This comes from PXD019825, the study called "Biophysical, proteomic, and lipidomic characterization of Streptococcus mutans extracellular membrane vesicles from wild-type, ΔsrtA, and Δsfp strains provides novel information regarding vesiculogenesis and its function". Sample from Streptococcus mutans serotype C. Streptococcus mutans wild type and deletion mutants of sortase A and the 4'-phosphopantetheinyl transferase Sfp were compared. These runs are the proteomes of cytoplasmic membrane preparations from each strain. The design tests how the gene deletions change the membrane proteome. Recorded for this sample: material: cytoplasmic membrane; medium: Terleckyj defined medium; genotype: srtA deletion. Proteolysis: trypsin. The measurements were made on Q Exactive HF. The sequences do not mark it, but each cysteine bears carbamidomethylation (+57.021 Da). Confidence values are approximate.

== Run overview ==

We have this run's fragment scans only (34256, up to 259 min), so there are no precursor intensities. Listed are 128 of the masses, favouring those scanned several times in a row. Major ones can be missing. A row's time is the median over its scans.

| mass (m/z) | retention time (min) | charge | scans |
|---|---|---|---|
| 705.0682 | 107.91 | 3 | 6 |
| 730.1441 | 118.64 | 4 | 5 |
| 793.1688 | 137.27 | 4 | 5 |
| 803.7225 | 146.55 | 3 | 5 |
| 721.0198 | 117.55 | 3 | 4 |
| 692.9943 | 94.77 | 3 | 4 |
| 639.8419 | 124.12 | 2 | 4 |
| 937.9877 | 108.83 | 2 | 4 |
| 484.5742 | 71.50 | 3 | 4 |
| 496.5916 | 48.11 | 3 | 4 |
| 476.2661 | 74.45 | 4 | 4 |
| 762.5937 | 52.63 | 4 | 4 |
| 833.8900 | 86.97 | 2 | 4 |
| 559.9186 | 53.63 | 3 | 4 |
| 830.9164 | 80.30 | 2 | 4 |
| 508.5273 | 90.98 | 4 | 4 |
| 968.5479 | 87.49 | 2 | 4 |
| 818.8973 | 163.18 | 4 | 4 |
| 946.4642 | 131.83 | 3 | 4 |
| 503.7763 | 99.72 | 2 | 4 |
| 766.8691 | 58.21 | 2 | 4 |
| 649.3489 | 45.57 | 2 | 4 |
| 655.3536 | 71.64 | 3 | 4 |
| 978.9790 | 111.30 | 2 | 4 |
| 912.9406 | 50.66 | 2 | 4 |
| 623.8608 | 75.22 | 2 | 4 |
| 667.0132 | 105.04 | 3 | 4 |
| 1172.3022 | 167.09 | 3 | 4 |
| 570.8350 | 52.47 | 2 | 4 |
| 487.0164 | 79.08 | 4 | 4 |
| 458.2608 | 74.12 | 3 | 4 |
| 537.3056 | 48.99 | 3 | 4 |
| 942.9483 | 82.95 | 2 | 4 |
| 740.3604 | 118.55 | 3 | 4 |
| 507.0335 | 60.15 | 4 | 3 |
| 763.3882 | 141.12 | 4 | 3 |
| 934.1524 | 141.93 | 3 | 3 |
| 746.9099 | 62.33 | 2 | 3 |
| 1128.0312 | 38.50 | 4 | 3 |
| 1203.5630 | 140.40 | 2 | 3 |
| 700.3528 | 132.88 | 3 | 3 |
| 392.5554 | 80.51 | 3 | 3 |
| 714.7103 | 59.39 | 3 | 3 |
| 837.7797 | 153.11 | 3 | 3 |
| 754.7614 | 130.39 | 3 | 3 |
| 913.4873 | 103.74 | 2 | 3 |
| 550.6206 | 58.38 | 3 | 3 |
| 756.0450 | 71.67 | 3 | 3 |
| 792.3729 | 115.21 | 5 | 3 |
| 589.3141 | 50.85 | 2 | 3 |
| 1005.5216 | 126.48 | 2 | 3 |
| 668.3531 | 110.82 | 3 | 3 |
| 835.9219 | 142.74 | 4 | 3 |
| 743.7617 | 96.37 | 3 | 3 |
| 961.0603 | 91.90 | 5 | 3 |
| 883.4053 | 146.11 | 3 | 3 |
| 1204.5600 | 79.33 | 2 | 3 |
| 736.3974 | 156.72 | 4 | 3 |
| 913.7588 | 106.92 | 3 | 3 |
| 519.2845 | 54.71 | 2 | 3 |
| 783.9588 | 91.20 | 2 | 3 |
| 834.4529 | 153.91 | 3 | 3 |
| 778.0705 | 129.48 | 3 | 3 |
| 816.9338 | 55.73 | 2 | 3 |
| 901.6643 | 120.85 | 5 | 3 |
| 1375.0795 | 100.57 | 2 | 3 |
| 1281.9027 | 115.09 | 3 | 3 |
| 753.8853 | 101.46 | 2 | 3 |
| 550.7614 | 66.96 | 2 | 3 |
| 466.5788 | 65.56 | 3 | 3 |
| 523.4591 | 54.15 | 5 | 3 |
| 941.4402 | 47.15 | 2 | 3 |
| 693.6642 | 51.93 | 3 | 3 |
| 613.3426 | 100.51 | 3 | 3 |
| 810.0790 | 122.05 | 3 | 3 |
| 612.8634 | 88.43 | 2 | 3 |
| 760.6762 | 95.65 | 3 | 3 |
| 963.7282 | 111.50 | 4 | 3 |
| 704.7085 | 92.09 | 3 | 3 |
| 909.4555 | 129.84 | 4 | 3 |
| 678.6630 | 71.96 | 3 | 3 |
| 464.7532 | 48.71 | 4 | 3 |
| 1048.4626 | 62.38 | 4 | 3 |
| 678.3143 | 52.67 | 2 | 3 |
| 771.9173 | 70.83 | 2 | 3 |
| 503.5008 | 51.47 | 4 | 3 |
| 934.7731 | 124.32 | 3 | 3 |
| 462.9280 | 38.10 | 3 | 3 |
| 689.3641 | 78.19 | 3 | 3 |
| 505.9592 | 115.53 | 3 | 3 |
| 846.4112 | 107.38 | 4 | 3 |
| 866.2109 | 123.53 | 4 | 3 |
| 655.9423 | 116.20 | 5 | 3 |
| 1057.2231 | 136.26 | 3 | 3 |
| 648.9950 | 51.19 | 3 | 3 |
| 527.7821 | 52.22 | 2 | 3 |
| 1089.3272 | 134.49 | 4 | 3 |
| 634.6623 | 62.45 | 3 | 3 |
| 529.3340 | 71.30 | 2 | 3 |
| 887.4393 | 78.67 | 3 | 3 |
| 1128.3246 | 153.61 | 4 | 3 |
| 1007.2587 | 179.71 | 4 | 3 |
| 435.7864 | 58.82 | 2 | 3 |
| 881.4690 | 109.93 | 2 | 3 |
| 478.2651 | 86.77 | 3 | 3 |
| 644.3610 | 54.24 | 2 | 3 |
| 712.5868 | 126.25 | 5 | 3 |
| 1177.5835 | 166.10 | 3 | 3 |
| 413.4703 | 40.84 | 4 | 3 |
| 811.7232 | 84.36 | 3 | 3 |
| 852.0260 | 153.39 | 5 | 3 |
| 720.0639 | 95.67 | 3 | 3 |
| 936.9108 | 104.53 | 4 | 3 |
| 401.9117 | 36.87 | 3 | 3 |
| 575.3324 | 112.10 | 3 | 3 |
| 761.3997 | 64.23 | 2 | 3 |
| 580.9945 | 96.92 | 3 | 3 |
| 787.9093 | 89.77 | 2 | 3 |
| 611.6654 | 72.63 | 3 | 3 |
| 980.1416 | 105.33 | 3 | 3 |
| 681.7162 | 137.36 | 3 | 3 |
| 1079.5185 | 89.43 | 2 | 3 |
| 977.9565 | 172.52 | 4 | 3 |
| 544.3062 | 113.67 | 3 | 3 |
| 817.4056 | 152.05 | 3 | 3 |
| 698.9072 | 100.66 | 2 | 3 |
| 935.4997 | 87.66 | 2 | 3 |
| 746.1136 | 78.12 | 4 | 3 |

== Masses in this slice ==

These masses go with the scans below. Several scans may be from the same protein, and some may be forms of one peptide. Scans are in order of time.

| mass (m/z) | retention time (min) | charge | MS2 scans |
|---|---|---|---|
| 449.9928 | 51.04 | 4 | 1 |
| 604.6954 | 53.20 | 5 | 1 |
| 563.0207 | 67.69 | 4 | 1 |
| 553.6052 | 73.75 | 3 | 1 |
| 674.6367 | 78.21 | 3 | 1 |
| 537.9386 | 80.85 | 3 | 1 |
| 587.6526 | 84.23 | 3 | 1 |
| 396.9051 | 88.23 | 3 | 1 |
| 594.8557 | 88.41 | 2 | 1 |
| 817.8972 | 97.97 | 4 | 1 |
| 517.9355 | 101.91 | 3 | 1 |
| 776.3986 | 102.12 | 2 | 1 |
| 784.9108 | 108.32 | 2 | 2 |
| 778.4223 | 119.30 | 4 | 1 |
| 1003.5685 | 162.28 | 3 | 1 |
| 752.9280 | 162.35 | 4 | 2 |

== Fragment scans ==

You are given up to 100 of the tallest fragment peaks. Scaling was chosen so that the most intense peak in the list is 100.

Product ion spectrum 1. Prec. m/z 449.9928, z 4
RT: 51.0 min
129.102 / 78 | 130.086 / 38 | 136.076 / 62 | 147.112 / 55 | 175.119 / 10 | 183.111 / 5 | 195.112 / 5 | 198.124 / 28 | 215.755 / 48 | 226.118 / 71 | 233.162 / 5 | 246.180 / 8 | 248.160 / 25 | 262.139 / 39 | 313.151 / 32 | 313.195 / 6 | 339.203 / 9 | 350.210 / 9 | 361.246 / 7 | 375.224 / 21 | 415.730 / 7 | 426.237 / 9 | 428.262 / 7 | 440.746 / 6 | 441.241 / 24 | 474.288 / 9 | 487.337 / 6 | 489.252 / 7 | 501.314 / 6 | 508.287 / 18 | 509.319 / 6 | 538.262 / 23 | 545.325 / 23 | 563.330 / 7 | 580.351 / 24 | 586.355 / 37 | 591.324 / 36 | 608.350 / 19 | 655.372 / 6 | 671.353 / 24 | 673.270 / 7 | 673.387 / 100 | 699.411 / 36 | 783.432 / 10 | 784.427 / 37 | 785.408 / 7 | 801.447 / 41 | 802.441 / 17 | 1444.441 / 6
Fragment ions: 147.11 = y(1), 262.14 = y(2), 375.22 = y(3), 474.29 = y(4), 545.33 = y(5), 673.39 = y(6), 428.26 = b(4), 591.32 = b(5), 489.25 = b(8)++, 129.10 = y(1)-H2O, 130.09 = y(1)-NH3, 655.37 = y(6)-H2O, 802.44 = y(7)-H2O, 415.73 = b(7)-H2O++, 563.33 = a(5), 136.08 = imm. Y
Likeliest peptide: RISAYKEEFQAVIDK - 0.99

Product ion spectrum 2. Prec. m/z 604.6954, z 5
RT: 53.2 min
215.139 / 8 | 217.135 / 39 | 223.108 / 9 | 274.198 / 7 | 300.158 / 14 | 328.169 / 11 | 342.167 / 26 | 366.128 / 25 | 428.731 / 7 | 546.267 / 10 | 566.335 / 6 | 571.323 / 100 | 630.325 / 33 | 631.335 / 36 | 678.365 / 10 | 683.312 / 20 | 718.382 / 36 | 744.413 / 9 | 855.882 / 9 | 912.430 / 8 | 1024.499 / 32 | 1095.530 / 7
Fragment ions: 571.32 = y(5), 718.38 = y(6), 546.27 = b(4), 683.31 = b(5), 342.17 = b(5)++, 215.14 = internal-TI, 300.16 = internal-EAV
Likeliest peptide: ERPYHVTICNHCAAIVENHFPEAVR - 0.60

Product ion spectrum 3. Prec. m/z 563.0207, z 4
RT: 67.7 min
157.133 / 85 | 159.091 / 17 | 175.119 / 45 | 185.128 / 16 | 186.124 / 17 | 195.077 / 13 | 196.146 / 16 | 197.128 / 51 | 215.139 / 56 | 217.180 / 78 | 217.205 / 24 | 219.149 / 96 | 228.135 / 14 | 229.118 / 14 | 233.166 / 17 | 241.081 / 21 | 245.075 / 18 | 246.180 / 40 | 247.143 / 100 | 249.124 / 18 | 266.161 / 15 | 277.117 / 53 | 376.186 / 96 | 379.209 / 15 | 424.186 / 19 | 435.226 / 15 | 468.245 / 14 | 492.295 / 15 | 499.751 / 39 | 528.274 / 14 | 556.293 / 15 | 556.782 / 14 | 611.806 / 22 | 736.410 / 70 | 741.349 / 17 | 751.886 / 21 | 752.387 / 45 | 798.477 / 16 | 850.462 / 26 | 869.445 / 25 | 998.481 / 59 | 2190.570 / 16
Fragment ions: 246.18 = y(2), 869.45 = y(7), 435.23 = y(7)++, 998.48 = y(8), 499.75 = y(8)++, 556.29 = y(9)++, 247.14 = b(2), 376.19 = b(3), 736.41 = y(6)-H2O, 611.81 = y(10)-H2O++, 741.35 = y(12)-NH3++, 219.15 = a(2), 229.12 = internal-LD, 245.08 = internal-DE, 249.12 = internal-FE-CO, 266.16 = internal-HK, 277.12 = internal-FE, 424.19 = internal-FEF
Likeliest peptide: VFEFLDEEEIEDENHKVK - 0.90

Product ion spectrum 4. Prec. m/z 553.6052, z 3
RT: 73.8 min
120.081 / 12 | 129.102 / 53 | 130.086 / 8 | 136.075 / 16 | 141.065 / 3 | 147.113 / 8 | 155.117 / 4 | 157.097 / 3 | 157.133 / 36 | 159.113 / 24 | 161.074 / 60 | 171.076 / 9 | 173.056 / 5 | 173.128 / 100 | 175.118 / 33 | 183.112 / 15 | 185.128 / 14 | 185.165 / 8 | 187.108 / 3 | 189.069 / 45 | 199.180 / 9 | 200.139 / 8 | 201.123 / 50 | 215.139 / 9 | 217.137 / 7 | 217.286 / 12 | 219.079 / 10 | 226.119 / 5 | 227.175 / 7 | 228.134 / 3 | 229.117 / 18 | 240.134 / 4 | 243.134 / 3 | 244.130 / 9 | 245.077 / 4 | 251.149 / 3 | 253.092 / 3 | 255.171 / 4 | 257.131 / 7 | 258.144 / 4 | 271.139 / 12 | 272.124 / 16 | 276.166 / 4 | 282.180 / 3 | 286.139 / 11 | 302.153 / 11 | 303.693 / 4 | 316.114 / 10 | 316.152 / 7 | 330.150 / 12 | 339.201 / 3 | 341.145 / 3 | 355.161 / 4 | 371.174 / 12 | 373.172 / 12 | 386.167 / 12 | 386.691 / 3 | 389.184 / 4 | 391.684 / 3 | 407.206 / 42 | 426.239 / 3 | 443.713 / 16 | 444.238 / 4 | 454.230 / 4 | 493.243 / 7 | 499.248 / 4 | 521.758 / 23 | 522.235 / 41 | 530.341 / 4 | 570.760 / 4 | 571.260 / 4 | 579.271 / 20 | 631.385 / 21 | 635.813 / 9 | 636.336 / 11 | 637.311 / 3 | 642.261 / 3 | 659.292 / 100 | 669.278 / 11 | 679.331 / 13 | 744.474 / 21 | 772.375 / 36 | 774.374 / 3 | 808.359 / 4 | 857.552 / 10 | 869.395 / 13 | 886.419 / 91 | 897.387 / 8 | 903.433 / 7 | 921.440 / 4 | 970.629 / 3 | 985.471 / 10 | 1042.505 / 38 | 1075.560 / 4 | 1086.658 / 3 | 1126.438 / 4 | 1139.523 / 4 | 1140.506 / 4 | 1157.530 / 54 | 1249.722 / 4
Fragment ions: 175.12 = y(1), 276.17 = y(2), 407.21 = y(3), 522.24 = y(4), 659.29 = y(5), 330.15 = y(5)++, 772.38 = y(6), 386.69 = y(6)++, 886.42 = y(7), 443.71 = y(7)++, 493.24 = y(8)++, 1042.51 = y(9), 521.76 = y(9)++, 1157.53 = y(10), 579.27 = y(10)++, 635.81 = y(11)++, 679.33 = y(12)++, 189.07 = b(2), 302.15 = b(3), 389.18 = b(4), 642.26 = y(5)-NH3, 869.40 = y(7)-NH3, 1139.52 = y(10)-H2O, 1140.51 = y(10)-NH3, 570.76 = y(10)-NH3++, 371.17 = b(4)-H2O, 161.07 = a(2), 129.10 = internal-GV-CO, 157.10 = internal-GV, 173.06 = internal-DG, 173.13 = internal-IS-CO, 183.11 = internal-IS-H2O, 200.14 = internal-NI-CO, 201.12 = internal-IS, 228.13 = internal-NI, 229.12 = internal-ID, 251.15 = internal-IH, 253.09 = internal-HD, 271.14 = internal-GVN, 272.12 = internal-DGV, 286.14 = internal-IDG, 316.15 = internal-SID, 373.17 = internal-SIDG, 386.17 = internal-DGVN, 571.26 = y(10)-NH3++ isotope
Likeliest peptide: GMISIDGVNIHDMTR - 0.99

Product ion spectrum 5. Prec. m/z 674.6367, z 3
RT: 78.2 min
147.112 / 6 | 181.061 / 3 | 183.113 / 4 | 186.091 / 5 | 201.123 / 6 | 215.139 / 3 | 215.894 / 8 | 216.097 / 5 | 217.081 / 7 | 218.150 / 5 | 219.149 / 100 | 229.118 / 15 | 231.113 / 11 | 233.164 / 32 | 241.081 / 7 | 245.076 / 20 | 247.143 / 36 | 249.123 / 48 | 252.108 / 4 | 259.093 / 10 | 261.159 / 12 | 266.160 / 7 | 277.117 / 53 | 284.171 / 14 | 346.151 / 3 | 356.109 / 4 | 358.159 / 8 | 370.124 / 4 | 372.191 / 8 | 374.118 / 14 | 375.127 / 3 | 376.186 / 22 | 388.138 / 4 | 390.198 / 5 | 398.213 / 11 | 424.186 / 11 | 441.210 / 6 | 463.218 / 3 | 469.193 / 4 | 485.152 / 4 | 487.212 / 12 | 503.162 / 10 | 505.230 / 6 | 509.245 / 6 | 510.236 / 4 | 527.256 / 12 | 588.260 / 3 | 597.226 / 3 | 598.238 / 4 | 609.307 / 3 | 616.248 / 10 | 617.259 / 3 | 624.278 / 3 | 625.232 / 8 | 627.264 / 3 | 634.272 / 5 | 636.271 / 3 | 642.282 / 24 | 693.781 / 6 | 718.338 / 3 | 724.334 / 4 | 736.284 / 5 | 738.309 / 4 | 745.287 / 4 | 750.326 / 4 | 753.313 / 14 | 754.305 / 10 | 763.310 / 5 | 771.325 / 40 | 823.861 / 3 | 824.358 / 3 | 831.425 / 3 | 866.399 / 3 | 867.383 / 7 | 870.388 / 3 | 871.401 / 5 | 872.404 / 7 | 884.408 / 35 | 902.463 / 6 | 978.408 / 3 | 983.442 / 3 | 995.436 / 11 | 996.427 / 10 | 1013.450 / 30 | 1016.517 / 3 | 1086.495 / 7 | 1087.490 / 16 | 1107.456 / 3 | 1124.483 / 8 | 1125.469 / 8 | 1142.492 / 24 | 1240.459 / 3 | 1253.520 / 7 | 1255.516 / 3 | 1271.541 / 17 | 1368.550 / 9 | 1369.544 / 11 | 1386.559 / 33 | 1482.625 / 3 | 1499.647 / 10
Compared with scan 3, the neutral mass is about 227.17 Da lighter. The peaks in common include that scan's b(2) and b(3). Shifted by that mass: that scan's y(7) to 642.28 (y(5) here), y(8) to 771.33 (y(6) here).
Fragment ions: 147.11 = y(1), 284.17 = y(2), 398.21 = y(3), 527.26 = y(4), 642.28 = y(5), 771.33 = y(6), 884.41 = y(7), 1013.45 = y(8), 1142.49 = y(9), 1271.54 = y(10), 636.27 = y(10)++, 1386.56 = y(11), 693.78 = y(11)++, 1499.65 = y(12), 750.33 = y(12)++, 823.86 = y(13)++, 247.14 = b(2), 376.19 = b(3), 266.16 = y(2)-H2O, 509.25 = y(4)-H2O, 624.28 = y(5)-H2O, 753.31 = y(6)-H2O, 754.31 = y(6)-NH3, 866.40 = y(7)-H2O, 867.38 = y(7)-NH3, 995.44 = y(8)-H2O, 996.43 = y(8)-NH3, 1124.48 = y(9)-H2O, 1125.47 = y(9)-NH3, 1253.52 = y(10)-H2O, 627.26 = y(10)-H2O++, 1368.55 = y(11)-H2O, 1369.54 = y(11)-NH3, 1482.63 = y(12)-NH3, 219.15 = a(2), 201.12 = internal-LD-CO, 217.08 = internal-DE-CO, 229.12 = internal-LD, 233.16 = internal-FL-CO, 241.08 = internal-EE-H2O, 245.08 = internal-DE, 249.12 = internal-FE-CO, 252.11 = internal-NH, 259.09 = internal-EE, 261.16 = internal-FL, 277.12 = internal-FE, 356.11 = internal-DEE-H2O, 358.16 = internal-LDE, 372.19 = internal-EFL-H2O, 374.12 = internal-DEE, 390.20 = internal-EFL, 424.19 = internal-FEF, 503.16 = internal-DEEE, 505.23 = internal-EFLD, 824.36 = y(13)++ isotope
Likeliest peptide: VFEFLDEEEIEDENHK - 0.99

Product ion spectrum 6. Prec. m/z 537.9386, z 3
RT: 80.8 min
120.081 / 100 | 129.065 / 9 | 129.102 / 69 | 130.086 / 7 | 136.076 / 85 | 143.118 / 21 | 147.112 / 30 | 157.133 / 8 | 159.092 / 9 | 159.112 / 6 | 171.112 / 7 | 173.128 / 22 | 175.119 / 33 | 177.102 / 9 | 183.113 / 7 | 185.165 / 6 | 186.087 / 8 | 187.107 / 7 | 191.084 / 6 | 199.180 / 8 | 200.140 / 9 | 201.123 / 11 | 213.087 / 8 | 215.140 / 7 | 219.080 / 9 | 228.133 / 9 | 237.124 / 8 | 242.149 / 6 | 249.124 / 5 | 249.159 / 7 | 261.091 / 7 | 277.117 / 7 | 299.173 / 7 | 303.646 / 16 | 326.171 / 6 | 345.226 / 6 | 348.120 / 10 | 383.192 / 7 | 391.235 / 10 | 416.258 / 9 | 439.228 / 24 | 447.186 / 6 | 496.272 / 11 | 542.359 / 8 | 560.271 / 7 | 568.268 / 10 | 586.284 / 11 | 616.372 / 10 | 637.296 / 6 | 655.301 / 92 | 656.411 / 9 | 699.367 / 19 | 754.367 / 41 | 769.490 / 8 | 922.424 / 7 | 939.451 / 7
Fragment ions: 175.12 = y(1), 439.23 = y(3), 568.27 = y(4), 655.30 = y(5), 754.37 = y(6), 939.45 = y(8), 187.11 = b(2), 447.19 = b(4), 560.27 = b(5), 637.30 = y(5)-H2O, 922.42 = y(8)-NH3, 159.11 = a(2), 348.12 = internal-SME, 136.08 = imm. Y
Likeliest peptide: VSMEILGQVSETYR - 0.99

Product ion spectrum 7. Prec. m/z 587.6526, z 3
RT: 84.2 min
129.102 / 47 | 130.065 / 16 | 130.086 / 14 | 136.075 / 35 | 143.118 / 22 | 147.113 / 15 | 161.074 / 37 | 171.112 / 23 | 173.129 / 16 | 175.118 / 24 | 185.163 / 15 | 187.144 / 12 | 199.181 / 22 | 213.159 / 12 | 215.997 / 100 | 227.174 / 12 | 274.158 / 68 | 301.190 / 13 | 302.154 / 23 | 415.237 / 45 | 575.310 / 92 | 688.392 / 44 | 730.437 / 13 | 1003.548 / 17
Fragment ions: no ion series assigned
Likeliest peptide: unidentified

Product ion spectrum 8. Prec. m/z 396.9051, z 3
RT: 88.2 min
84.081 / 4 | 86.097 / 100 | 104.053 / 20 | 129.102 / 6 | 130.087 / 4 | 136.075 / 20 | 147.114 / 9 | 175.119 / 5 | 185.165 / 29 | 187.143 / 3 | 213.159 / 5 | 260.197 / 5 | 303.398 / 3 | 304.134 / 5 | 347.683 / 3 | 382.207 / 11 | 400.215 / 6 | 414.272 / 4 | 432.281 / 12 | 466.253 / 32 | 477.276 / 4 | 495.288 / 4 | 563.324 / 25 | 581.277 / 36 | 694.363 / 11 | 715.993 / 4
Fragment ions: 147.11 = y(1), 260.20 = y(2), 432.28 = y(4), 563.32 = y(5), 400.22 = b(4), 129.10 = y(1)-H2O, 130.09 = y(1)-NH3, 414.27 = y(4)-H2O, 382.21 = b(4)-H2O, 495.29 = b(5)-H2O, 304.13 = internal-MAT, 84.08 = imm. K-NH3, 86.10 = imm. L/I, 104.05 = imm. M
Likeliest peptide: QALSLLMATIK - 0.99

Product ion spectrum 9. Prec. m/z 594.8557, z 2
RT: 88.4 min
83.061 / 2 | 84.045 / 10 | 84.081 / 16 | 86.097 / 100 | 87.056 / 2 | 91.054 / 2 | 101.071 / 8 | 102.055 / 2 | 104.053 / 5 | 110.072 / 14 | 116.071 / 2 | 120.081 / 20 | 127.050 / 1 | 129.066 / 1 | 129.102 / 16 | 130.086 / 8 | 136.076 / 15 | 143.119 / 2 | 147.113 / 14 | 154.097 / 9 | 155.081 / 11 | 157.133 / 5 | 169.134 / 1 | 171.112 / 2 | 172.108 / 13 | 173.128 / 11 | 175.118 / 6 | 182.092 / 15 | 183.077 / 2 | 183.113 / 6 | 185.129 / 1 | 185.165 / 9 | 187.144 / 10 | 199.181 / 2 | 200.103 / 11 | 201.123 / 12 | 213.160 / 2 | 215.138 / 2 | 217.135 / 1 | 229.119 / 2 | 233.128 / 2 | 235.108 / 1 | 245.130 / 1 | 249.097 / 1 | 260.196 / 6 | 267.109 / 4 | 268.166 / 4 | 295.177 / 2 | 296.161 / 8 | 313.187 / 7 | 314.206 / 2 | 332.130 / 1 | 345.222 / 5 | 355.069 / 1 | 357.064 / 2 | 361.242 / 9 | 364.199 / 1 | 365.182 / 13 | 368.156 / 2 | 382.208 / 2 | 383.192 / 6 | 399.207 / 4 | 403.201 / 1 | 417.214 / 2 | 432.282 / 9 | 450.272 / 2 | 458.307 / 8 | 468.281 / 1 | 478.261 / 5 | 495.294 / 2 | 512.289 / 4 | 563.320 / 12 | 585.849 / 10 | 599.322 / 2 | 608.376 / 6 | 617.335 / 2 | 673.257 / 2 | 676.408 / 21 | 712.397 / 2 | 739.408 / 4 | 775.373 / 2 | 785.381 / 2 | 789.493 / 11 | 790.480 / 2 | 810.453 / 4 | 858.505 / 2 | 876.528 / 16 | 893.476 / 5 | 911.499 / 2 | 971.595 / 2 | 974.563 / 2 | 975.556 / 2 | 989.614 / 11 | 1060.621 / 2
Same neutral mass as scan 8, in a different charge state and at about the same time. Shared peaks include that scan's y(1), y(2), y(4) and y(5).
Fragment ions: 147.11 = y(1), 260.20 = y(2), 361.24 = y(3), 432.28 = y(4), 563.32 = y(5), 676.41 = y(6), 789.49 = y(7), 876.53 = y(8), 989.61 = y(9), 200.10 = b(2), 313.19 = b(3), 129.10 = y(1)-H2O, 130.09 = y(1)-NH3, 858.51 = y(8)-H2O, 971.60 = y(9)-H2O, 182.09 = b(2)-H2O, 183.08 = b(2)-NH3, 295.18 = b(3)-H2O, 296.16 = b(3)-NH3, 382.21 = b(4)-H2O, 383.19 = b(4)-NH3, 495.29 = b(5)-H2O, 608.38 = b(6)-H2O, 739.41 = b(7)-H2O, 810.45 = b(8)-H2O, 911.50 = b(9)-H2O, 101.07 = a(1), 172.11 = a(2), 585.85 = precursor-H2O++, 157.13 = internal-AL-CO, 173.13 = internal-LS-CO, 183.11 = internal-LS-H2O, 185.13 = internal-AL, 187.14 = internal-TI-CO, 201.12 = internal-LS, 215.14 = internal-TI, 217.14 = internal-LM-CO, 245.13 = internal-LM, 314.21 = internal-LSL, 417.21 = internal-LMAT, 84.05 = imm. Q-NH3, 84.08 = imm. K-NH3, 86.10 = imm. L/I, 104.05 = imm. M
Likeliest peptide: QALSLLMATIK - 0.99

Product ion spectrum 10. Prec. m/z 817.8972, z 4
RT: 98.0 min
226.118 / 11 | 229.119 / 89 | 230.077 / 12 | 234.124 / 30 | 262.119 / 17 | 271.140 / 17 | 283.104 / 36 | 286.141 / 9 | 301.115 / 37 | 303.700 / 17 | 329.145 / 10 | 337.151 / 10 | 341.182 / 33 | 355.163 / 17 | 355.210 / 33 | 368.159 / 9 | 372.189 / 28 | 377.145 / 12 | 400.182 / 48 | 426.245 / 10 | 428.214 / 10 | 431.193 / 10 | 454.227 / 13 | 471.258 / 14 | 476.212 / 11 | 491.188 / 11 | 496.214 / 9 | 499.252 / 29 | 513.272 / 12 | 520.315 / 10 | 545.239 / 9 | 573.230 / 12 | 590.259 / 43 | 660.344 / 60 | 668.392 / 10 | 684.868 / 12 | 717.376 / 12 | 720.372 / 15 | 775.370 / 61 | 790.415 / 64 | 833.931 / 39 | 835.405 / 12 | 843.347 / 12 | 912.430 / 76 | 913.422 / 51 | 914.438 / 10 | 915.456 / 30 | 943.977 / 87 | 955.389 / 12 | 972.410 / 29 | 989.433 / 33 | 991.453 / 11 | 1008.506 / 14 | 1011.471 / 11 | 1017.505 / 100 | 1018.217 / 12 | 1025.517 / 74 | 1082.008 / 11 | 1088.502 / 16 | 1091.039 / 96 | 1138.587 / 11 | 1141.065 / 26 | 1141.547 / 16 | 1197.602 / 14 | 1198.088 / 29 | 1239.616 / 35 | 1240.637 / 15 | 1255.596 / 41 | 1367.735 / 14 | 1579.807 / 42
Fragment ions: 355.21 = y(3), 426.25 = y(4), 513.27 = y(5), 660.34 = y(6), 775.37 = y(7), 912.43 = y(8), 1025.52 = y(9), 1138.59 = y(10), 1367.74 = y(12), 1579.81 = y(14), 790.42 = y(14)++, 833.93 = y(15)++, 915.46 = y(16)++, 943.98 = y(17)++, 1017.51 = y(18)++, 1091.04 = y(19)++, 1197.60 = y(21)++, 229.12 = b(2), 286.14 = b(3), 400.18 = b(4), 499.25 = b(5), 989.43 = b(9), 1088.50 = b(10), 972.41 = b(9)-NH3, 372.19 = a(4), 471.26 = a(5), 230.08 = internal-DN, 234.12 = internal-NF-CO, 262.12 = internal-NF, 271.14 = internal-GNV, 283.10 = internal-EGN-H2O, 301.12 = internal-EGN, 329.15 = internal-DNV, 341.18 = internal-PDK, 368.16 = internal-FGY, 377.15 = internal-NFD, 428.21 = internal-SPDK, 476.21 = internal-VNFD, 491.19 = internal-NFDN, 668.39 = internal-PDKTII
Likeliest peptide: VEGNVNFDNVFFGYSPDKTIIHDFSAHAK - 0.99

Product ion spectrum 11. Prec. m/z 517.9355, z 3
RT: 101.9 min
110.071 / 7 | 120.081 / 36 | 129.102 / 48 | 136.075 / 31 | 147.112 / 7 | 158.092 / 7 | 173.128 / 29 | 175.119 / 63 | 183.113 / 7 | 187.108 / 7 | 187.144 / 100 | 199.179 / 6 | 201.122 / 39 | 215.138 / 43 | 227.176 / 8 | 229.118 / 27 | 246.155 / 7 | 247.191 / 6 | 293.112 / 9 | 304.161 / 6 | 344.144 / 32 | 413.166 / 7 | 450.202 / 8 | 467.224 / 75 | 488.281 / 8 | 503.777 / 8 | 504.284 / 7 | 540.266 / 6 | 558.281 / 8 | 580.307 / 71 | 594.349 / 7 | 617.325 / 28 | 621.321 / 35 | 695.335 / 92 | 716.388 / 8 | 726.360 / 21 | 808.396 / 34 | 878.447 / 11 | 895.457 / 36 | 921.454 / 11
Fragment ions: 175.12 = y(1), 304.16 = y(2), 467.22 = y(3), 580.31 = y(4), 695.34 = y(5), 895.46 = y(7), 215.14 = b(2), 558.28 = b(5), 158.09 = y(1)-NH3, 450.20 = y(3)-NH3, 540.27 = b(5)-H2O, 726.36 = b(7)-H2O, 187.14 = a(2), 173.13 = internal-SL-CO, 183.11 = internal-SL-H2O, 187.11 = internal-VS, 199.18 = internal-IL-CO, 201.12 = internal-SL, 227.18 = internal-IL, 229.12 = internal-LD, 293.11 = internal-YE, 344.14 = internal-LDD, 136.08 = imm. Y
Likeliest peptide: TILDDVSLDIYER - 0.99

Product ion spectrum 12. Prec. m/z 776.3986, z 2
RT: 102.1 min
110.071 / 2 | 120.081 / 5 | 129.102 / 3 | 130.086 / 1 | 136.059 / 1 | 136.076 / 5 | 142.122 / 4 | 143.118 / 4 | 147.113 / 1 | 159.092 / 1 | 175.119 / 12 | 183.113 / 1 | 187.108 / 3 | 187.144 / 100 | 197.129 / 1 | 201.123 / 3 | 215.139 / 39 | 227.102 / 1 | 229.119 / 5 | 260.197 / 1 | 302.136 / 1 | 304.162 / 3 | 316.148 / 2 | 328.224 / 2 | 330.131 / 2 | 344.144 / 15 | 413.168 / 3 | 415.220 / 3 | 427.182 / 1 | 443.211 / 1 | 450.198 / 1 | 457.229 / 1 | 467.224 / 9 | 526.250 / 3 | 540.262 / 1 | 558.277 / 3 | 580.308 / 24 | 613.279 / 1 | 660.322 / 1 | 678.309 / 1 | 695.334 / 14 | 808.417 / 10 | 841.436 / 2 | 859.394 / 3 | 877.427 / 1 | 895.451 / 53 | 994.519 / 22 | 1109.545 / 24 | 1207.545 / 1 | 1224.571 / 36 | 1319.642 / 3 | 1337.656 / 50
The same neutral mass as scan 11, in a different charge state and at about the same time. Recurring here: scan 11's b(2), b(5), y(1), y(2), y(3), y(4), y(5) and y(7).
Fragment ions: 175.12 = y(1), 304.16 = y(2), 467.22 = y(3), 580.31 = y(4), 695.33 = y(5), 808.42 = y(6), 895.45 = y(7), 994.52 = y(8), 1109.55 = y(9), 1224.57 = y(10), 1337.66 = y(11), 215.14 = b(2), 328.22 = b(3), 558.28 = b(5), 450.20 = y(3)-NH3, 678.31 = y(5)-NH3, 1207.55 = y(10)-NH3, 1319.64 = y(11)-H2O, 660.32 = y(11)-H2O++, 197.13 = b(2)-H2O, 540.26 = b(5)-H2O, 187.14 = a(2), 183.11 = internal-SL-H2O, 187.11 = internal-VS, 201.12 = internal-SL, 229.12 = internal-LD, 302.14 = internal-DVS, 316.15 = internal-SLD, 330.13 = internal-DDV, 344.14 = internal-LDD, 415.22 = internal-DVSL, 443.21 = internal-LDDV, 457.23 = internal-ILDD, 136.08 = imm. Y
Likeliest peptide: TILDDVSLDIYER - 0.99

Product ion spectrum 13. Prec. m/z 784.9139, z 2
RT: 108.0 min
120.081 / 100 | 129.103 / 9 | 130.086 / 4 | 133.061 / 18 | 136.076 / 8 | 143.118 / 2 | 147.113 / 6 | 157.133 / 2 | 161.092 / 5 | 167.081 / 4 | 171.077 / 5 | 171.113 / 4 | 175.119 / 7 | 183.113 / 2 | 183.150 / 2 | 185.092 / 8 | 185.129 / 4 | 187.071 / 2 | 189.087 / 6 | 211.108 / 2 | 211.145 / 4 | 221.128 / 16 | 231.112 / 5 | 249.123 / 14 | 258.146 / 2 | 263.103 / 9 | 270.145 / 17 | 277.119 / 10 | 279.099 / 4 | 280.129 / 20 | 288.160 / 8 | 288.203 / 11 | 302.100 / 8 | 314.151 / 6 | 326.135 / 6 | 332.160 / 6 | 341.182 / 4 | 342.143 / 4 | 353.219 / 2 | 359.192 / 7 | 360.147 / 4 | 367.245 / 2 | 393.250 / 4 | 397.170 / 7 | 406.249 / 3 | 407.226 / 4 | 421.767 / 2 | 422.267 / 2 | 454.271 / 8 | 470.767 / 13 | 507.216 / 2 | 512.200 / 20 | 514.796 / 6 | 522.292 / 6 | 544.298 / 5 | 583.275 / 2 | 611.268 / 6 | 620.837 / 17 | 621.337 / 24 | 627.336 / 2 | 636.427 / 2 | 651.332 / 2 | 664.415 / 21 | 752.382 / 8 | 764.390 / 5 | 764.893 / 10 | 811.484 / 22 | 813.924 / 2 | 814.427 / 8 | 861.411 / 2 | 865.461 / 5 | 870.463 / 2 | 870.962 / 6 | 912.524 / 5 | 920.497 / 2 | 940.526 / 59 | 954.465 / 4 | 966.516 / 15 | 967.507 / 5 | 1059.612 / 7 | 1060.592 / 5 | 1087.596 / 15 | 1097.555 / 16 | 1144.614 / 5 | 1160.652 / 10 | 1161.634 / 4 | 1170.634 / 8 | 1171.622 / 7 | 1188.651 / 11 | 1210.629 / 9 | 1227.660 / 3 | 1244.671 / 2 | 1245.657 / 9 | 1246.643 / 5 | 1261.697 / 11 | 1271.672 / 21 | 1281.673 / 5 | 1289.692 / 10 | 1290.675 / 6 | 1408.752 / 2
Fragment ions: 147.11 = y(1), 393.25 = y(3), 522.29 = y(4), 651.33 = y(5), 752.38 = y(6), 865.46 = y(7), 966.52 = y(8), 1097.56 = y(9), 1210.63 = y(10), 1281.67 = y(11), 189.09 = b(2), 359.19 = b(4), 129.10 = y(1)-H2O, 130.09 = y(1)-NH3, 171.08 = b(2)-H2O, 270.15 = b(3)-H2O, 341.18 = b(4)-H2O, 454.27 = b(5)-H2O, 161.09 = a(2), 258.15 = internal-SVA, 120.08 = imm. F
Likeliest peptide: TSVALMTLTEEFVK - 0.99
Likely also present: RPLSPLFEFTTFN, charge 2, m/z 784.91; its peaks: 133.06 = y(1), 280.13 = y(2), 367.25 = b(3), 664.42 = b(6), 811.48 = b(7), 940.53 = b(8), 1087.60 = b(9), 1289.69 = b(11)

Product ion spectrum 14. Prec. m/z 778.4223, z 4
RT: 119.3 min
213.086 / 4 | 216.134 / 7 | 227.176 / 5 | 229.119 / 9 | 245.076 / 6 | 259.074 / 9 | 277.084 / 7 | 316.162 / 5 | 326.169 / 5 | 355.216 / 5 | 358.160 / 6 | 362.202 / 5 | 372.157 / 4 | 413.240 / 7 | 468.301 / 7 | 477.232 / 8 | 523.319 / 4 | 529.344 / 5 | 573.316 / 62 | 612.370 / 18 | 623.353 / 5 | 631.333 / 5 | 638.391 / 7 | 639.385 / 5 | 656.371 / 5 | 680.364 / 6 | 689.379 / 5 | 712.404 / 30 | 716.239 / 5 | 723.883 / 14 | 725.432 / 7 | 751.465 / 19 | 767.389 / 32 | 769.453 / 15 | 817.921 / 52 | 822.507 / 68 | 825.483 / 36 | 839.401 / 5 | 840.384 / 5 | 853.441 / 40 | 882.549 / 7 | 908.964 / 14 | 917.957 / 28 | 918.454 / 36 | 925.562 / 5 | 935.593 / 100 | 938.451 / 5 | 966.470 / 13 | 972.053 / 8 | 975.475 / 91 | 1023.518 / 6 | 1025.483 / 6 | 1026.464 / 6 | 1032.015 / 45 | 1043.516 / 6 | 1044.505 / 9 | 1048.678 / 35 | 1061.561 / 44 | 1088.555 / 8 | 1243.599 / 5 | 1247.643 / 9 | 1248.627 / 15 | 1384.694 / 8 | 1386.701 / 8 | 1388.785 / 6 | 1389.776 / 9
Fragment ions: 529.34 = y(4), 573.32 = y(9)++, 680.36 = y(11)++, 723.88 = y(12)++, 767.39 = y(13)++, 817.92 = y(14)++, 853.44 = y(15)++, 917.96 = y(16)++, 975.48 = y(17)++, 1032.02 = y(18)++, 1088.56 = y(19)++, 612.37 = b(6), 355.22 = b(7)++, 822.51 = b(8), 935.59 = b(9), 468.30 = b(9)++, 1048.68 = b(10), 908.96 = y(16)-H2O++, 966.47 = y(17)-H2O++, 523.32 = b(5)-H2O, 227.18 = internal-LL, 229.12 = internal-LD, 245.08 = internal-DE, 358.16 = internal-LDE, 918.45 = y(16)++ isotope
Likeliest peptide: ALLKDAPLLILDEATSSVDTRTEELIQR - 0.90
Likely also present: SVSKPVNLVVSSADEIVHWPFQVIDNTK, charge 4, m/z 777.91; its peaks: 362.20 = y(3), 477.23 = y(4), 689.38 = y(6), 825.48 = b(8), 1061.56 = y(9), 1247.64 = y(10), 1384.69 = y(11)

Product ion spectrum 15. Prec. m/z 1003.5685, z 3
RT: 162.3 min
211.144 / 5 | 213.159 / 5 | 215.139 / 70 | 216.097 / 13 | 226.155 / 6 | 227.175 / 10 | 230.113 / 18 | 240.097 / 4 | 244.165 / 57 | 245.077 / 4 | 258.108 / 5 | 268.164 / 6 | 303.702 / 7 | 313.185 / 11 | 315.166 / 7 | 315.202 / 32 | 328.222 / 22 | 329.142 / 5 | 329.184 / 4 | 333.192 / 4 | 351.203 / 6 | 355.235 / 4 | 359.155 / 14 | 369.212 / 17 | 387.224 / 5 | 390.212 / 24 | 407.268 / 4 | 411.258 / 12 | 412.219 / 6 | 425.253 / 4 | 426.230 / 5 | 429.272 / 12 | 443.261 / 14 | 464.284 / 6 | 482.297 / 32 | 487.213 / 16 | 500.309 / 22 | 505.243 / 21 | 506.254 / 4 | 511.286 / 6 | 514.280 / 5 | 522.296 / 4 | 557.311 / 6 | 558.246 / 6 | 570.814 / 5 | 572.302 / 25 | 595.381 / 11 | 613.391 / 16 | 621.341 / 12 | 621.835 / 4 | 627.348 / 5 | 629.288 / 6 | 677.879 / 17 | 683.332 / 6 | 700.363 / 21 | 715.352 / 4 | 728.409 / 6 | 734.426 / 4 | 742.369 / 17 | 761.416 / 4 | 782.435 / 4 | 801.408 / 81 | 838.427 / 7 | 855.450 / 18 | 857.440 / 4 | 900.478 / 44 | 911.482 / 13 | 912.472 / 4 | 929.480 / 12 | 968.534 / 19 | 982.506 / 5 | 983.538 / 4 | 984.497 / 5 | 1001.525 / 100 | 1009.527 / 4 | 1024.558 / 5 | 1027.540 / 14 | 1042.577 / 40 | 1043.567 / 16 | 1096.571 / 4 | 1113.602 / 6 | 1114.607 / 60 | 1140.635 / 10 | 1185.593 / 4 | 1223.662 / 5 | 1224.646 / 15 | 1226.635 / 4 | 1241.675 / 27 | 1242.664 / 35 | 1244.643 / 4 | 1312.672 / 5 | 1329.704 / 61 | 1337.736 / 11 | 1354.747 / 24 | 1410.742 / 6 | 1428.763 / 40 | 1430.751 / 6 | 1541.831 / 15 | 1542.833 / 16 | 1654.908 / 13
Fragment ions: 244.17 = y(2), 315.20 = y(3), 443.26 = y(4), 572.30 = y(5), 700.36 = y(6), 801.41 = y(7), 900.48 = y(8), 1001.53 = y(9), 1114.61 = y(10), 1242.66 = y(11), 621.84 = y(11)++, 1329.70 = y(12), 1428.76 = y(13), 1541.83 = y(14), 215.14 = b(2), 328.22 = b(3), 429.27 = b(4), 500.31 = b(5), 613.39 = b(6), 728.41 = b(7), 929.48 = b(9), 1042.58 = b(10), 1113.60 = b(11), 1241.68 = b(12), 1354.75 = b(13), 226.16 = y(2)-H2O, 425.25 = y(4)-H2O, 426.23 = y(4)-NH3, 683.33 = y(6)-NH3, 984.50 = y(9)-NH3, 1312.67 = y(12)-NH3, 1410.74 = y(13)-H2O, 411.26 = b(4)-H2O, 482.30 = b(5)-H2O, 595.38 = b(6)-H2O, 911.48 = b(9)-H2O, 912.47 = b(9)-NH3, 1024.56 = b(10)-H2O, 1096.57 = b(11)-NH3, 1223.66 = b(12)-H2O, 1224.65 = b(12)-NH3, 1337.74 = b(13)-NH3, 213.16 = internal-IV, 216.10 = internal-SQ, 227.18 = internal-LL, 240.10 = internal-QE-H2O, 258.11 = internal-QE, 313.19 = internal-IAQ, 315.17 = internal-SNI, 329.14 = internal-EQA, 329.18 = internal-SQL, 355.24 = internal-QLL, 1542.83 = y(14) isotope
Likeliest peptide: TLLTALDSNIAQLLIVSQLTVTQEQAPK - 0.99
Likely also present: SAAEQIDYIEELVNKYPIITIEDAMDENDWDGWK, charge 4, m/z 1004.22; its peaks: 230.11 = b(3), 333.19 = y(2), 359.16 = b(4), 390.21 = y(3), 487.21 = b(5), 505.24 = y(4)

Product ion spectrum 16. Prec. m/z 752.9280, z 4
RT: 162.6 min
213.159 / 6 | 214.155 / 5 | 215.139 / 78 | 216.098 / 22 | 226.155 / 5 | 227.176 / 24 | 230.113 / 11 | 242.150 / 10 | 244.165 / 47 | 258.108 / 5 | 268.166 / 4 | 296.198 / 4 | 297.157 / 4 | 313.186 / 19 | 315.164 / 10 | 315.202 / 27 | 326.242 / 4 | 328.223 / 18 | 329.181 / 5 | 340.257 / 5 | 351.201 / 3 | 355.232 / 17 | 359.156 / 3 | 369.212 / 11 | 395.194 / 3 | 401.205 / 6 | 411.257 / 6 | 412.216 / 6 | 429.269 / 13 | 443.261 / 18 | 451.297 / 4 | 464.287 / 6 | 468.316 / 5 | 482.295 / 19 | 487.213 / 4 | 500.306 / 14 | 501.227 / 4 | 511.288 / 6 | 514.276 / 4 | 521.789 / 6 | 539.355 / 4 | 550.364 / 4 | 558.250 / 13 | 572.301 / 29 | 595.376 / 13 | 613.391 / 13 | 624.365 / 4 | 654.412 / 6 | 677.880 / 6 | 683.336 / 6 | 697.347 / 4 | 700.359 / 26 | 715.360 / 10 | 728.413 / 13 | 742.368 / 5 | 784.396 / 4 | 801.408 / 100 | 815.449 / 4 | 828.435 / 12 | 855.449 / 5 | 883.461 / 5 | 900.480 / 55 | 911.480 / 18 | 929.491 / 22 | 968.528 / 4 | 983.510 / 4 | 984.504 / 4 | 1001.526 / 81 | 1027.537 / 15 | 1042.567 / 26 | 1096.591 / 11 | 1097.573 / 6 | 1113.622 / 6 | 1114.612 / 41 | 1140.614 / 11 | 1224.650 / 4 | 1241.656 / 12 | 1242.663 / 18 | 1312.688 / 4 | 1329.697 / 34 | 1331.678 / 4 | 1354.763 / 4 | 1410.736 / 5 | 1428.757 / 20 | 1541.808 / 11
Same neutral mass as scan 15, in a different charge state and at about the same time. Recurring here: scan 15's y(6), y(7), y(8), y(9), y(10), y(11), y(12) and y(13).
Fragment ions: 244.17 = y(2), 315.20 = y(3), 443.26 = y(4), 572.30 = y(5), 700.36 = y(6), 801.41 = y(7), 401.21 = y(7)++, 900.48 = y(8), 1001.53 = y(9), 1114.61 = y(10), 1242.66 = y(11), 1329.70 = y(12), 1428.76 = y(13), 215.14 = b(2), 328.22 = b(3), 429.27 = b(4), 500.31 = b(5), 613.39 = b(6), 728.41 = b(7), 815.45 = b(8), 929.49 = b(9), 1042.57 = b(10), 1113.62 = b(11), 1241.66 = b(12), 1354.76 = b(13), 226.16 = y(2)-H2O, 683.34 = y(6)-NH3, 883.46 = y(8)-NH3, 983.51 = y(9)-H2O, 984.50 = y(9)-NH3, 1097.57 = y(10)-NH3, 1312.69 = y(12)-NH3, 411.26 = b(4)-H2O, 482.30 = b(5)-H2O, 595.38 = b(6)-H2O, 911.48 = b(9)-H2O, 1096.59 = b(11)-NH3, 1224.65 = b(12)-NH3, 213.16 = internal-IV, 214.16 = internal-QL-CO, 216.10 = internal-SQ, 227.18 = internal-LL, 230.11 = internal-TQ, 242.15 = internal-QL, 258.11 = internal-QE, 297.16 = internal-QAP, 313.19 = internal-IAQ, 315.16 = internal-SNI, 326.24 = internal-LIV, 329.18 = internal-SQL, 340.26 = internal-LLI, 355.23 = internal-QLL, 359.16 = internal-TQE, 468.32 = internal-QLLI, 487.21 = internal-TQEQ
Likeliest peptide: TLLTALDSNIAQLLIVSQLTVTQEQAPK - 0.99

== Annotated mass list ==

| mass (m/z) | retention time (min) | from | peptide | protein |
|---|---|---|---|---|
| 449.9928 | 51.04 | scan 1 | RISAYKEEFQAVIDK | ABC transporter ATP-binding protein (A0AAX1K469) |
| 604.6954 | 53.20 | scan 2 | ERPYHVTICNHCAAIVENHFPEAVR (uncertain) | ileS, if the peptide is right |
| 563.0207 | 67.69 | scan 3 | VFEFLDEEEIEDENHKVK | ABC transporter ATP-binding protein (A0AAX1K4F0) |
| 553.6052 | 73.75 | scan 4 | GMISIDGVNIHDMTR | ABC transporter ATP-binding protein (A0AAX1K4F0) |
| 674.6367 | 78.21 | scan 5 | VFEFLDEEEIEDENHK | ABC transporter ATP-binding protein (A0AAX1K4F0) |
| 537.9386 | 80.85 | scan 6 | VSMEILGQVSETYR | ileS |
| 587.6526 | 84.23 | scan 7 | unknown | - |
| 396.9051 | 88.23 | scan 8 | QALSLLMATIK | ABC transporter ATP-binding protein (A0AAX1K469) |
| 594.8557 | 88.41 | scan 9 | QALSLLMATIK | ABC transporter ATP-binding protein (A0AAX1K469) |
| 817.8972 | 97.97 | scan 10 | VEGNVNFDNVFFGYSPDKTIIHDFSAHAK | ABC transporter ATP-binding protein (A0AAX1K4F0) |
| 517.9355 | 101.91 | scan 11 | TILDDVSLDIYER | ABC transporter ATP-binding protein (A0AAX1K469) |
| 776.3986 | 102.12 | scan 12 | TILDDVSLDIYER | ABC transporter ATP-binding protein (A0AAX1K469) |
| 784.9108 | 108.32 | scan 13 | TSVALMTLTEEFVK | ABC transporter ATP-binding protein (A0AAX1K469) |
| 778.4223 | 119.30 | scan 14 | ALLKDAPLLILDEATSSVDTRTEELIQR | ABC transporter ATP-binding protein (A0AAX1K4F0) |
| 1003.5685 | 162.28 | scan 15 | TLLTALDSNIAQLLIVSQLTVTQEQAPK | ileS |
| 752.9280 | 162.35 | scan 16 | TLLTALDSNIAQLLIVSQLTVTQEQAPK | ileS |

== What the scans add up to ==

- Scans 1, 8, 9, 11, 12 and 13: 4 peptides of ABC transporter ATP-binding protein (IGS65_001430, A0AAX1K469). These scans cover residues 23-35, 122-136, 158-168 and 186-199 of its 252 residues.
- Scans 3, 4, 5, 10 and 14: 5 peptides of ABC transporter ATP-binding protein (IGS65_003580, A0AAX1K4F0). These scans cover residues 318-335, 340-368, 399-413 and 493-520 of its 584 residues.
- Scans 6, 15 and 16: 2 peptides of Isoleucine--tRNA ligase (ileS, Q8DVD3). These scans cover residues 633-646 and 841-868 of its 930 residues. Scan 2 may belong here too.